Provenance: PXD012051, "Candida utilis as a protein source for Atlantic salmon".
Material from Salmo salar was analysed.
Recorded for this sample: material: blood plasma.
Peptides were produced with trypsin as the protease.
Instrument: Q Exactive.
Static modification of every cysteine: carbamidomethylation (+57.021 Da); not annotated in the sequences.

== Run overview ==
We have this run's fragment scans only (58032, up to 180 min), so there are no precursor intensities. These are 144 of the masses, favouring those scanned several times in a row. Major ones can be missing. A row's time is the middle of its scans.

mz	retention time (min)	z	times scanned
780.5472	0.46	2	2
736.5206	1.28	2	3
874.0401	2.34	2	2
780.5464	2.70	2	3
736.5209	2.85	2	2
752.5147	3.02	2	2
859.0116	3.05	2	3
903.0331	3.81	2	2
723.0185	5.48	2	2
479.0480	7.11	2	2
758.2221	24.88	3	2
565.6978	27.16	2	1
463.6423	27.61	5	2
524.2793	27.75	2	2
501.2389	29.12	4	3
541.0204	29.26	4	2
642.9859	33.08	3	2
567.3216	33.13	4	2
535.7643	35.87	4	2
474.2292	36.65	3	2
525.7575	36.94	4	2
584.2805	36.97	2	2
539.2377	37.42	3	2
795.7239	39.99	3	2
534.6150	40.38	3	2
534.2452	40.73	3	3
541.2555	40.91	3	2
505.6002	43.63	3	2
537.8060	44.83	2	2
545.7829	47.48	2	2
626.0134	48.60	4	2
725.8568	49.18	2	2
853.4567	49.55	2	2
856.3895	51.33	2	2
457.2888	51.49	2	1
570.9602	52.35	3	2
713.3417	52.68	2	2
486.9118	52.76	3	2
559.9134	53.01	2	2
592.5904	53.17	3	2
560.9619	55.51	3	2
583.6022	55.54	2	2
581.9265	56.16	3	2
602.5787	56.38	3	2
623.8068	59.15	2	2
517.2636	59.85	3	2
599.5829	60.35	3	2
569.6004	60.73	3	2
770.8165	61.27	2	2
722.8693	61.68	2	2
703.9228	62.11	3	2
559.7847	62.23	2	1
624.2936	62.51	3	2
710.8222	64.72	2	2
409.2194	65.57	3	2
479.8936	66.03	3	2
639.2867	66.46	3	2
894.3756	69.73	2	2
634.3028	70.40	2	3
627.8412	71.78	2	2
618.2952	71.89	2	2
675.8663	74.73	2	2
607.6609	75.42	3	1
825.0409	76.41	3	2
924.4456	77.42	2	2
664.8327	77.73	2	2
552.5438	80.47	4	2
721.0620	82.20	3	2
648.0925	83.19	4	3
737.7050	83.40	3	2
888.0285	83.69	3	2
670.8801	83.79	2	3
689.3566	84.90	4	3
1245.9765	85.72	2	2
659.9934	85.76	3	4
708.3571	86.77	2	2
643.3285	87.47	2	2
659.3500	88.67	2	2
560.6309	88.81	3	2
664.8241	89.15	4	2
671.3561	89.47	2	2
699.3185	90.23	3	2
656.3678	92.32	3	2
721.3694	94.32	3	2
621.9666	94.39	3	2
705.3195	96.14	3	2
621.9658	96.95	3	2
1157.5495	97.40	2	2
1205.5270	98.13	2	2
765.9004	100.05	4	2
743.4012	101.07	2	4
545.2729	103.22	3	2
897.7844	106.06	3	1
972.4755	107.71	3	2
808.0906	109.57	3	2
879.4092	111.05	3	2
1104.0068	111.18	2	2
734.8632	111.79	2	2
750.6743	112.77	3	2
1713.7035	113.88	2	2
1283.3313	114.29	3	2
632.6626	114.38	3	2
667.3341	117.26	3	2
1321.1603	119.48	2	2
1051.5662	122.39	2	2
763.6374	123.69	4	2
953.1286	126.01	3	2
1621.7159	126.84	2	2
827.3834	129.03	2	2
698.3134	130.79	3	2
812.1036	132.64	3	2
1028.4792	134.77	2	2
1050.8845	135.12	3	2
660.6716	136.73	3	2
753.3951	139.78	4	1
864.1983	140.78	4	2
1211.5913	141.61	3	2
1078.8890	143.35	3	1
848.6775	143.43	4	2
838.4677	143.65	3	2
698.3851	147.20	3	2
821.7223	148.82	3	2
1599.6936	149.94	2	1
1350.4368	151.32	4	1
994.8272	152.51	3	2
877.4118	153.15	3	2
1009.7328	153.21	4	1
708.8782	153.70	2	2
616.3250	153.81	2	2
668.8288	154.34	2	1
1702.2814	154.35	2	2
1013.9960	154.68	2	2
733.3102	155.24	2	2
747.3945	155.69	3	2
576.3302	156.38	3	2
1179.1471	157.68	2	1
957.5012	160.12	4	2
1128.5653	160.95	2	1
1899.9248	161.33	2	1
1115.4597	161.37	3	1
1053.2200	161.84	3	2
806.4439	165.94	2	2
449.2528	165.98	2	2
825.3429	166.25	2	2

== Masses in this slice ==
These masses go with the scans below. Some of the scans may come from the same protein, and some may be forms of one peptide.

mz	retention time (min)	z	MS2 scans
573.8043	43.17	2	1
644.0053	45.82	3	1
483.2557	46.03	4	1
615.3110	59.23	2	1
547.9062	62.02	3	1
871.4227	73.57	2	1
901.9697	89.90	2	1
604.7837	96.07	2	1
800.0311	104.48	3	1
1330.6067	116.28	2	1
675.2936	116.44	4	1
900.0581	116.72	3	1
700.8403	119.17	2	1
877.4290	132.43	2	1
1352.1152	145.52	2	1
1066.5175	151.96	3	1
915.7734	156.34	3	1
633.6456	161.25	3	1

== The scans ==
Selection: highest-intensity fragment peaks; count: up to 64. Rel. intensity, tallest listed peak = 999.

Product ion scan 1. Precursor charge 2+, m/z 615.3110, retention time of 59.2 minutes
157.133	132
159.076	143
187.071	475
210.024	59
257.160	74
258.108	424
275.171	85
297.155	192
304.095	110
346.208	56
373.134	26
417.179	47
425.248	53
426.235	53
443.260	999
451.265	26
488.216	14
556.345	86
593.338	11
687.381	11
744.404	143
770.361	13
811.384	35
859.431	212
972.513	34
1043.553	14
Peak labels: a2 159.08 | b2 187.07 | y2-H2O 257.16 | b3 258.11 | y2 275.17 | PAQ internal 297.16 | DGM internal 304.10 | y3 346.21 | IDGM internal 417.18 | y4-H2O 425.25 | y4-NH3 426.24 | y4 443.26 | y5 556.35 | y6 687.38 | y7 744.40 | y8 859.43 | y9 972.51 | y10 1043.55
Proposed peptide: GEAIDGMIPAQK
Match confidence: firm, 99%
Source protein: creatine kinase (ckm1, B5DGN9)

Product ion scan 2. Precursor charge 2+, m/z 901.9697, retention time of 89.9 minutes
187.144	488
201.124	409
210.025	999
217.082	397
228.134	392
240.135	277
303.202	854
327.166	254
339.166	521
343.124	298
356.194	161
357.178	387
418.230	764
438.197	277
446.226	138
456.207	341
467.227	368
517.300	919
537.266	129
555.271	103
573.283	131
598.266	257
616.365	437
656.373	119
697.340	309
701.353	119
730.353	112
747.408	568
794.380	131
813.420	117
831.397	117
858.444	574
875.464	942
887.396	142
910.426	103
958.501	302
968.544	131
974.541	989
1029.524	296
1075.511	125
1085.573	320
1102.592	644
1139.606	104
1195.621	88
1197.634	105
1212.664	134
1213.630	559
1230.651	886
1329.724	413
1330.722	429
Peak labels: SE internal 217.08 | VQ internal 228.13 | b3-H2O 240.14 | y3 303.20 | b4-H2O 327.17 | EVQ-H2O internal 339.17 | VQQ internal 356.19 | EVQ internal 357.18 | y4 418.23 | b5-H2O 456.21 | y5 517.30 | b6-H2O 555.27 | b6 573.28 | y6 616.37 | b7 701.35 | y7 747.41 | y8-NH3 858.44 | y8 875.46 | y9 974.54 | y10-NH3 1085.57 | y10 1102.59 | y11-NH3 1213.63 | y11 1230.65 | y12 1329.72 | y12 isotope 1330.72
Proposed peptide: LGSSEVQQVQMVVDGVK
Match confidence: firm, 99%
Source protein: creatine kinase (ckm1, B5DGN9)

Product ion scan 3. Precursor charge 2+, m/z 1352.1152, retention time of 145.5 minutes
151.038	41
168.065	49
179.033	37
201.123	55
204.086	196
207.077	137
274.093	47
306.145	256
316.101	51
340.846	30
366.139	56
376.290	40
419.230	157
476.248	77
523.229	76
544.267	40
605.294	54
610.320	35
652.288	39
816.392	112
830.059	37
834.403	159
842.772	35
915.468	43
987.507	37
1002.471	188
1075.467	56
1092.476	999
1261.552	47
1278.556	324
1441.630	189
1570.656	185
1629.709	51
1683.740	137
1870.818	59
Peak labels: b1 207.08 | b2 306.15 | b3 419.23 | b4 476.25 | y4 523.23 | b5 605.29 | b7-H2O 816.39 | b7 834.40 | b8-H2O 1002.47 | y9 1092.48 | y10 1278.56 | y11 1441.63 | y12 1570.66 | y13 1683.74
Proposed peptide: [Carbamyl]-YVLGEQTWIEYWPSQQECTSR
Match confidence: good, 90%
Source protein: Complement C3 (LOC106595495, A0A1S3QRL5)

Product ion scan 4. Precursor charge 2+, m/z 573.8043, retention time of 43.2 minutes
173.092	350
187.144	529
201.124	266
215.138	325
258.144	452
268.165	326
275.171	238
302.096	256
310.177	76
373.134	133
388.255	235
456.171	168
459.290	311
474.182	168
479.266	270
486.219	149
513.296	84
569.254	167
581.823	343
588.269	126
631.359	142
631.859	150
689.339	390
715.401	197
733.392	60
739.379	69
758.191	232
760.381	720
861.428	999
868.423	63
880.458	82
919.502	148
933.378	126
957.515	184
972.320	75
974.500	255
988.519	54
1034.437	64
Peak labels: b2 173.09 | TL-CO internal 187.14 | TL internal 215.14 | y2-NH3 258.14 | b3-H2O 268.17 | y2 275.17 | ADD internal 302.10 | ADDA internal 373.13 | y3 388.26 | y4 459.29 | y6 689.34 | y7 760.38 | y8 861.43 | y9 974.50
Proposed peptide: ATLTADDALQK
Match confidence: firm, 99%
Source protein: Apolipoprotein A-IV (LOC106569632, A0A1S3M1D4)

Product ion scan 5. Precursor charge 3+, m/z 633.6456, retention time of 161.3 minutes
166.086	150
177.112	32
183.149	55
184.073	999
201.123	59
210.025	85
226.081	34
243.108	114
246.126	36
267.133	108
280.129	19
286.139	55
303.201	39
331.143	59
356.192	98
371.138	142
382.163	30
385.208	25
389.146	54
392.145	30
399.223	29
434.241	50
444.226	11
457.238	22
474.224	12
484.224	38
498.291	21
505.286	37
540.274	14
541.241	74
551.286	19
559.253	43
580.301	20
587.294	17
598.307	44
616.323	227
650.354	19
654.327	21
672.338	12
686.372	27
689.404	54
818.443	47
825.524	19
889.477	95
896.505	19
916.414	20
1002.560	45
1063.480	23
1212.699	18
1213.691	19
Peak labels: y1 166.09 | a2 201.12 | y2 267.13 | GID internal 286.14 | CLG internal 331.14 | INQ internal 356.19 | b3-H2O 371.14 | b3 389.15 | DEF internal 392.15 | LGID internal 399.22 | CLGI internal 444.23 | NQIT internal 457.24 | b4-H2O 484.22 | b5-H2O 541.24 | b5 559.25 | b6-H2O 654.33 | b6 672.34 | y7-H2O 818.44 | b8 916.41 | b9 1063.48
Proposed peptide: EVCLGIDEFINQITTF
Match confidence: good, 90%
Source protein: Complement C3 (LOC106595495, A0A1S3QRL5)

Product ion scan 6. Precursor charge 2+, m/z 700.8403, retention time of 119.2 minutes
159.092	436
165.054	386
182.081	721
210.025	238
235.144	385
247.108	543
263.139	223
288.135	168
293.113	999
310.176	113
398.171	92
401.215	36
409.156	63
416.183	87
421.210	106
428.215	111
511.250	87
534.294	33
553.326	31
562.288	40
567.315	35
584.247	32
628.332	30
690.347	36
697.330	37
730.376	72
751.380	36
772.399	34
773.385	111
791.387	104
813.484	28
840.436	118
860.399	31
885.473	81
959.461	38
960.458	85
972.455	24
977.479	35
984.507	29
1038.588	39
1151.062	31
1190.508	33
Peak labels: imm. W 159.09 | y1 182.08 | a2 235.14 | b2 263.14 | TW internal 288.14 | y2-H2O 293.11 | LGEQ internal 428.22 | a5 534.29 | b5 562.29 | b6 690.35 | b7-H2O 773.39 | b7 791.39 | b8-H2O 959.46 | b8 977.48
Proposed peptide: YVLGEQTWIEY
Match confidence: firm, 99%
Source protein: Complement C3 (LOC106595495, A0A1S3QRL5)

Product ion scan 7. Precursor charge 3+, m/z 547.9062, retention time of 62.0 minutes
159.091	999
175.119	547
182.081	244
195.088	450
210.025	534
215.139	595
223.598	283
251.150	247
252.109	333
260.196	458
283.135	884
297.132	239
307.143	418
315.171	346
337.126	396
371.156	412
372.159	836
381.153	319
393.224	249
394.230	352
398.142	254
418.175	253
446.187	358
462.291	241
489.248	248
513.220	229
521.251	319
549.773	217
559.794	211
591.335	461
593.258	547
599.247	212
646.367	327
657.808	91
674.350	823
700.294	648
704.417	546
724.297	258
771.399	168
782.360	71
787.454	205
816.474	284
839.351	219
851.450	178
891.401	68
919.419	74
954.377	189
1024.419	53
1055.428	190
Peak labels: imm. W 159.09 | y1 182.08 | b3++ 195.09 | b4++ 223.60 | b2 252.11 | b5++ 297.13 | b3-H2O 371.16 | NEH internal 381.15 | b4 446.19 | y4 489.25 | b5 593.26 | b6 724.30 | b8 1024.42
Proposed peptide: HNHGFMWNEHLGY
Match confidence: firm, 99%
Source protein: creatine kinase (ckm1, B5DGN9)

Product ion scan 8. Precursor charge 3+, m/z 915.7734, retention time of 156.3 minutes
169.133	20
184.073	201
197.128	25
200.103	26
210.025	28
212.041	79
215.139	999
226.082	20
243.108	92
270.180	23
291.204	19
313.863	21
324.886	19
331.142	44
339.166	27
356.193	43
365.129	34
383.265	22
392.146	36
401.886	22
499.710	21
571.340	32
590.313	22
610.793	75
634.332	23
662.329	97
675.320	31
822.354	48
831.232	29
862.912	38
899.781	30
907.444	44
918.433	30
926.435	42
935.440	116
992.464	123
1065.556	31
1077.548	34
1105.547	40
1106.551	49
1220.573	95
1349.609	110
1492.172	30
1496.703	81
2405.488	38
Peak labels: y2-H2O 197.13 | y2 215.14 | NQ internal 243.11 | CLG internal 331.14 | INQ internal 356.19 | FGC internal 365.13 | DEF internal 392.15 | b10++ 610.79 | a5 634.33 | b5 662.33 | b11++ 675.32 | b6 822.35 | a7 907.44 | b15++ 926.44 | b7 935.44 | b8 992.46 | a9 1077.55 | b9 1105.55 | b9 isotope 1106.55 | b10 1220.57 | b11 1349.61 | b12 1496.70
Proposed peptide: NYREVCLGIDEFINQITTFGCPV
Match confidence: good, 90%
Source protein: Complement C3 (LOC106595495, A0A1S3QRL5)

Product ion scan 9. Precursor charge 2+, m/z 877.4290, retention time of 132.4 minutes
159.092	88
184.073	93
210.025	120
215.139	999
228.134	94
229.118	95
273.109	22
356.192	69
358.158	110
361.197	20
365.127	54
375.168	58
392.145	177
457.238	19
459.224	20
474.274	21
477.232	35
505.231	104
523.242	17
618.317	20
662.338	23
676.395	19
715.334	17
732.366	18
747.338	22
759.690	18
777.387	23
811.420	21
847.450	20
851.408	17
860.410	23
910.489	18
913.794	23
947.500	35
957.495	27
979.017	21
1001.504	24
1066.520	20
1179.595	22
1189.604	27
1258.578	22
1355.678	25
Against scan 8, this peptide measures about 991.45 Da lighter. Recurring here: scan 8's y2. Moved by the same mass: scan 8's b10 to 229.12 (b2 here), b11 to 358.16 (b3 here).
Peak labels: y2 215.14 | IN internal 228.13 | b2 229.12 | INQ internal 356.19 | b3 358.16 | FGC internal 365.13 | y3 375.17 | DEF internal 392.15 | NQIT internal 457.24 | a4 477.23 | b4 505.23 | b5 618.32 | b6-NH3 715.33 | b6 732.37 | b7 860.41
Proposed peptide: IDEFINQITTFGCPV
Match confidence: firm, 99%
Source protein: Complement C3 (LOC106595495, A0A1S3QRL5)

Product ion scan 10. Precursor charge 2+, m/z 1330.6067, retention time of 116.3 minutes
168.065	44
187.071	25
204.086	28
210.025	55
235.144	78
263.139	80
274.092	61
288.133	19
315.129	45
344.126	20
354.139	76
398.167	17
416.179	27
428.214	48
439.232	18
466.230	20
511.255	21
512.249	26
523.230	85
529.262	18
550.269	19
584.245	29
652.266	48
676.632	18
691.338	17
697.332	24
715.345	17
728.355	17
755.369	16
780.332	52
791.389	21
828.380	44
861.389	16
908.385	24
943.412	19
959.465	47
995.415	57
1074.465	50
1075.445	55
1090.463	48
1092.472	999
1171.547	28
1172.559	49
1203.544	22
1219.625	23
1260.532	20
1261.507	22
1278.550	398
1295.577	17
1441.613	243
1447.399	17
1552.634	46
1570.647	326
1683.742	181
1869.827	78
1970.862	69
Against scan 3, this peptide measures about 43.02 Da lighter. Shared peaks include scan 3's y4, y9, y10, y11, y12 and y13. Shifted by that mass: that scan's b7 to 791.39.
Peak labels: GE internal 187.07 | a2 235.14 | b2 263.14 | TW internal 288.13 | GEQ internal 315.13 | GEQT internal 416.18 | LGEQ internal 428.21 | y4 523.23 | y5 652.27 | y6 780.33 | b7 791.39 | y7 908.39 | b8-H2O 959.47 | y8 995.42 | y9-H2O 1074.47 | y9-NH3 1075.45 | y9 1092.47 | y10-H2O 1260.53 | y10-NH3 1261.51 | y10 1278.55 | y11 1441.61 | y12-H2O 1552.63 | y12 1570.65 | y13 1683.74 | y14 1869.83 | y15 1970.86
Proposed peptide: YVLGEQTWIEYWPSQQECTSR
Match confidence: firm, 99%
Source protein: Complement C3 (LOC106595495, A0A1S3QRL5)

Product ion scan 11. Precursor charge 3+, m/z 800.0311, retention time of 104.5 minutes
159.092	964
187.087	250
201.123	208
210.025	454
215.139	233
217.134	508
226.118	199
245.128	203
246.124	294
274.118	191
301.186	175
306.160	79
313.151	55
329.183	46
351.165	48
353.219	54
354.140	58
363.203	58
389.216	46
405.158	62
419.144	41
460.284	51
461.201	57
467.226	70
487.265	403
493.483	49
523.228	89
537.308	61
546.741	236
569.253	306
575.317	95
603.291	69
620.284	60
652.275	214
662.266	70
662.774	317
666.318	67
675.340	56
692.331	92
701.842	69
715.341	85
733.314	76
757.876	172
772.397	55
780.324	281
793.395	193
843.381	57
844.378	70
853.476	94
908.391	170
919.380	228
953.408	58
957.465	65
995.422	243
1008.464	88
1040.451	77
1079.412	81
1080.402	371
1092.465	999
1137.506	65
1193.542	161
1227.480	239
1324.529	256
Against scan 10, the neutral mass is about 262.13 Da lighter. Recurring here: that scan's y4, y5, y6, y7, y8 and y9.
Peak labels: imm. W 159.09 | y2-NH3 245.13 | PSQ internal 313.15 | y3 363.20 | y4 523.23 | y9++ 546.74 | y5 652.28 | b6 715.34 | y6 780.32 | y7 908.39 | b8 957.47 | y8 995.42 | y9 1092.47
Proposed peptide: LGEQTWIEYWPSQQECTSR
Match confidence: firm, 99%
Source protein: Complement C3 (LOC106595495, A0A1S3QRL5)

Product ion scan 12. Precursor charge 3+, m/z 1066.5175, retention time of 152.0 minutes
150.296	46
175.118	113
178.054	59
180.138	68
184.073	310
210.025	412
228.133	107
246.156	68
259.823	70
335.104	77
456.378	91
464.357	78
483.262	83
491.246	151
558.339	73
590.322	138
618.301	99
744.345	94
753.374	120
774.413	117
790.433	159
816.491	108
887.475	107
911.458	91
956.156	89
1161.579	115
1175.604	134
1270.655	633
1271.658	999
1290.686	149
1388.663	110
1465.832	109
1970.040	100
Peak labels: nothing assigned
Proposed peptide: no peptide assigned

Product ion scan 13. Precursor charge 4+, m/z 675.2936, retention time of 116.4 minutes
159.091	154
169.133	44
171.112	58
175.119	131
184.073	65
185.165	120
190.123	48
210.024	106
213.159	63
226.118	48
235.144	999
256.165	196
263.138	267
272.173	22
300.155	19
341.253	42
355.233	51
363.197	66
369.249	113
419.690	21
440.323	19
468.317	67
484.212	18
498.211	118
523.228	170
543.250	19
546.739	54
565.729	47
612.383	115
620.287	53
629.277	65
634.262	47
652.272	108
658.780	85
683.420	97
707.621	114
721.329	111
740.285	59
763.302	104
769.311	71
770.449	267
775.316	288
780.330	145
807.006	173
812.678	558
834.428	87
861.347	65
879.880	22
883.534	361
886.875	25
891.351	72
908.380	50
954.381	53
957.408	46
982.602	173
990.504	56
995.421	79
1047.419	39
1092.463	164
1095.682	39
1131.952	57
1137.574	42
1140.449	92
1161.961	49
Against scan 10, the neutral mass is about 37.95 Da heavier. Shared peaks include that scan's b2, y4, y5, y6, y7, y8 and y9.
Peak labels: imm. W 159.09 | LG internal 171.11 | y1 175.12 | VL-CO internal 185.17 | VL internal 213.16 | a2 235.14 | b2 263.14 | LGE internal 300.16 | y3 363.20 | y8++ 498.21 | y4 523.23 | y9++ 546.74 | y5-H2O 634.26 | y5 652.27 | y6-NH3 763.30 | y6 780.33 | y13++ 861.35 | y7-NH3 891.35 | y7 908.38 | y14++ 954.38 | y8 995.42 | y9 1092.46 | y18++ 1161.96
Proposed peptide: YVLGEQTWIEYWPSQQECTSR with a calcium ion in place of two protons (+37.947 Da) (unlocalised)
Match confidence: good, 90%
Source protein: Complement C3 (LOC106595495, A0A1S3QRL5)

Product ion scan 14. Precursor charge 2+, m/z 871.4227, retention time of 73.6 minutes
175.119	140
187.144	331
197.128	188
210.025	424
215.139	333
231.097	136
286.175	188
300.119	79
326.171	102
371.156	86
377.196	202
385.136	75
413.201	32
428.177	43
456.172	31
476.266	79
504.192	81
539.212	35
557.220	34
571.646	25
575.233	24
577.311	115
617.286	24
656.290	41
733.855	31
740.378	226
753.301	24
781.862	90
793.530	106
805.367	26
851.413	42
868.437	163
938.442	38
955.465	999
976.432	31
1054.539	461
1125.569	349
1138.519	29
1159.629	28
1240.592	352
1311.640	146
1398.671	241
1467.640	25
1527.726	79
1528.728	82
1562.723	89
Peak labels: y1 175.12 | a2 187.14 | b2-H2O 197.13 | b2 215.14 | TE internal 231.10 | b3-H2O 326.17 | y3 377.20 | b4-H2O 413.20 | y4 476.27 | y5 577.31 | b6 617.29 | y6 740.38 | y7-NH3 851.41 | y7 868.44 | y8-NH3 938.44 | y8 955.47 | y9 1054.54 | y10 1125.57 | y11 1240.59 | y12 1311.64 | y13 1398.67 | y14 1527.73 | y14 isotope 1528.73
Proposed peptide: ITESADAVSQYTVAMR
Match confidence: firm, 99%
Source protein: Apolipoprotein A-IV (LOC106569632, A0A1S3M1D4)

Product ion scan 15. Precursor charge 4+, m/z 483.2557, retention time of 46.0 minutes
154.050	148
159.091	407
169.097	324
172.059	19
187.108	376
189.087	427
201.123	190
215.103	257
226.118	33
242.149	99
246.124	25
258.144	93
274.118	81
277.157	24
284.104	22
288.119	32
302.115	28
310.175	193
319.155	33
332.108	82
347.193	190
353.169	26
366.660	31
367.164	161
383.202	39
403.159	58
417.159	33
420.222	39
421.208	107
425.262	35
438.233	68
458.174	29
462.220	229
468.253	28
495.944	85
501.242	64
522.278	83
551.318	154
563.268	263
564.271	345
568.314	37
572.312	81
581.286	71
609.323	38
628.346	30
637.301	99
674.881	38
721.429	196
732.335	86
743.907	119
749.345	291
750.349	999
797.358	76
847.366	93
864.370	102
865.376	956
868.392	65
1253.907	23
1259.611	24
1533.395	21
Peak labels: a2 189.09 | y2 310.18 | b3 332.11 | y3-H2O 420.22 | y3-NH3 421.21 | y7++ 425.26 | y3 438.23 | y12+++ 495.94 | y4 551.32 | y11++ 674.88 | y6 721.43
Proposed peptide: SEDLHRVEDKGLLQYK
Match confidence: firm, 99%
Source protein: Complement C3 (LOC106595495, A0A1S3QRL5)

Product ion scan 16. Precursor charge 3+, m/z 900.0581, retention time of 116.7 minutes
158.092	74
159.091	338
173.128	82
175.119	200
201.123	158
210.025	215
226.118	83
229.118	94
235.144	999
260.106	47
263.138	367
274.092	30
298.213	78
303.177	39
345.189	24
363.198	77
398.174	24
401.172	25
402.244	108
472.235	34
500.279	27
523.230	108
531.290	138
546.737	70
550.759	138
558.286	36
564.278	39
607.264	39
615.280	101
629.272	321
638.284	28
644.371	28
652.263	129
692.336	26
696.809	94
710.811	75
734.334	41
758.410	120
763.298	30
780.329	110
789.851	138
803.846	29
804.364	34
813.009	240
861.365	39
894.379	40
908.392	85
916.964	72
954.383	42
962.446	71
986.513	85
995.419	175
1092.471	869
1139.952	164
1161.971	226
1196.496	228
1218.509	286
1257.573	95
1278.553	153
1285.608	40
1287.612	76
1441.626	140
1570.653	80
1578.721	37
Relative to scan 10, this peptide measures about 37.95 Da heavier. The peaks in common include that scan's y4, y5, y6, y7, y8, y9, y10 and y11.
Peak labels: y1-NH3 158.09 | imm. W 159.09 | y1 175.12 | a2 235.14 | b2 263.14 | y3-H2O 345.19 | y3 363.20 | y4 523.23 | y9++ 546.74 | y5 652.26 | y6-NH3 763.30 | y6 780.33 | y13++ 861.37 | prec-NH3+++ 894.38 | y7 908.39 | y14++ 954.38 | y8 995.42 | y9 1092.47 | y18++ 1161.97 | y19++ 1218.51 | b10 1257.57 | y10 1278.55 | y11 1441.63
Proposed peptide: YVLGEQTWIEYWPSQQECTSR plus a potassium ion in place of a proton (+37.956 Da), site not determined
Match confidence: good, 90%
Source protein: Complement C3 (LOC106595495, A0A1S3QRL5)

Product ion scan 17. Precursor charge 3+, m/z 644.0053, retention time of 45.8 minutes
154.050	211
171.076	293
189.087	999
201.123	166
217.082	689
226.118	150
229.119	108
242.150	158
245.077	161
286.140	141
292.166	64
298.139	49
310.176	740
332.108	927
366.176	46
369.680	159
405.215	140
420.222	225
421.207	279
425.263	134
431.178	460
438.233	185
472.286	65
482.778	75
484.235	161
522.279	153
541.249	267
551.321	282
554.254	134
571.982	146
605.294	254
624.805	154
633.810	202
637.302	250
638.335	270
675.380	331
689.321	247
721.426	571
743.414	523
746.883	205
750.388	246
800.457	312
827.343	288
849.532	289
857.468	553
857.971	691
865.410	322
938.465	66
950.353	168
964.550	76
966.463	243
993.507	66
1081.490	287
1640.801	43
Same neutral mass as scan 15, in a different charge state and at about the same time. Recurring here: that scan's b3, y2, y3, y4, y6 and y7++.
Peak labels: a2 189.09 | DL-CO internal 201.12 | b2 217.08 | DL internal 229.12 | LQ internal 242.15 | ED internal 245.08 | y2-H2O 292.17 | y2 310.18 | b3 332.11 | DLH internal 366.18 | b6++ 369.68 | LQY internal 405.22 | y3-H2O 420.22 | y3-NH3 421.21 | y7++ 425.26 | y3 438.23 | y8++ 482.78 | DLHR internal 522.28 | b9++ 541.25 | y4 551.32 | y14+++ 571.98 | b10++ 605.29 | b11-H2O++ 624.81 | b11++ 633.81 | prec-NH3+++ 638.34 | y6 721.43 | y12++ 743.41 | b13++ 746.88 | y7 849.53 | y14++ 857.47 | y14++ isotope 857.97 | a8 938.47 | y8 964.55 | b8 966.46 | b9 1081.49
Proposed peptide: SEDLHRVEDKGLLQYK
Match confidence: firm, 99%
Source protein: Complement C3 (LOC106595495, A0A1S3QRL5)

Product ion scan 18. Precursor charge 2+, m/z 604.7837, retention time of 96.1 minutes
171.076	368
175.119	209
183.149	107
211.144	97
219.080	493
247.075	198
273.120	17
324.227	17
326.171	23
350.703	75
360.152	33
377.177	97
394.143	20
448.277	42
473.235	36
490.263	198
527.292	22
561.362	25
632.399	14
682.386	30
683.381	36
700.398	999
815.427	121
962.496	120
Peak labels: y1 175.12 | PI-CO internal 183.15 | PI internal 211.14 | a2 219.08 | b2 247.08 | y2-NH3 273.12 | PII internal 324.23 | DPI internal 326.17 | y6++ 350.70 | y3-NH3 360.15 | y3 377.18 | b3 394.14 | y4-NH3 473.24 | y4 490.26 | y6-H2O 682.39 | y6 700.40 | y7 815.43 | y8 962.50
Proposed peptide: DMFDPIISDR
Match confidence: firm, 99%
Source protein: creatine kinase (ckm1, B5DGN9)

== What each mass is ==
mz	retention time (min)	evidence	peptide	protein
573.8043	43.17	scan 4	ATLTADDALQK	Apolipoprotein A-IV (A0A1S3M1D4)
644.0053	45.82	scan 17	SEDLHRVEDKGLLQYK	Complement C3 (A0A1S3QRL5)
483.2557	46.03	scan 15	SEDLHRVEDKGLLQYK	Complement C3 (A0A1S3QRL5)
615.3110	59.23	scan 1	GEAIDGMIPAQK	ckm1
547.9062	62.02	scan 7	HNHGFMWNEHLGY	ckm1
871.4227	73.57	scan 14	ITESADAVSQYTVAMR	Apolipoprotein A-IV (A0A1S3M1D4)
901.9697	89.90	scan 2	LGSSEVQQVQMVVDGVK	ckm1
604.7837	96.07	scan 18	DMFDPIISDR	ckm1
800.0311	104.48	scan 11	LGEQTWIEYWPSQQECTSR	Complement C3 (A0A1S3QRL5)
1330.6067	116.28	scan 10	YVLGEQTWIEYWPSQQECTSR	Complement C3 (A0A1S3QRL5)
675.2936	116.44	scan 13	YVLGEQTWIEYWPSQQECTSR, carrying a calcium ion in place of two protons (+37.947 Da) at an undetermined site	Complement C3 (A0A1S3QRL5)
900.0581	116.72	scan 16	YVLGEQTWIEYWPSQQECTSR with a potassium ion in place of a proton (+37.956 Da) (unlocalised)	Complement C3 (A0A1S3QRL5)
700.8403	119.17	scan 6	YVLGEQTWIEY	Complement C3 (A0A1S3QRL5)
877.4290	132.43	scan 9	IDEFINQITTFGCPV	Complement C3 (A0A1S3QRL5)
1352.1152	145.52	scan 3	[Carbamyl]-YVLGEQTWIEYWPSQQECTSR	Complement C3 (A0A1S3QRL5)
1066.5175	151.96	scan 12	unknown	-
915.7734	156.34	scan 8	NYREVCLGIDEFINQITTFGCPV	Complement C3 (A0A1S3QRL5)
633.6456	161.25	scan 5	EVCLGIDEFINQITTF	Complement C3 (A0A1S3QRL5)

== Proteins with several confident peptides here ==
- Scans 1, 2, 7 and 18: 4 peptides of creatine kinase (ckm1, B5DGN9). These scans cover residues 86-95, 266-278, 341-357 and 369-380 of its 380 residues.
- Scans 3, 5, 6, 8, 9, 10, 11, 13, 15, 16 and 17: 7 peptides of Complement C3 (LOC106595495, A0A1S3QRL5). These scans cover residues 1605-1664 of its 1664 residues.
- Scans 4 and 14: 2 peptides of Apolipoprotein A-IV (LOC106569632, A0A1S3M1D4). These scans cover residues 43-53 and 67-82 of its 255 residues.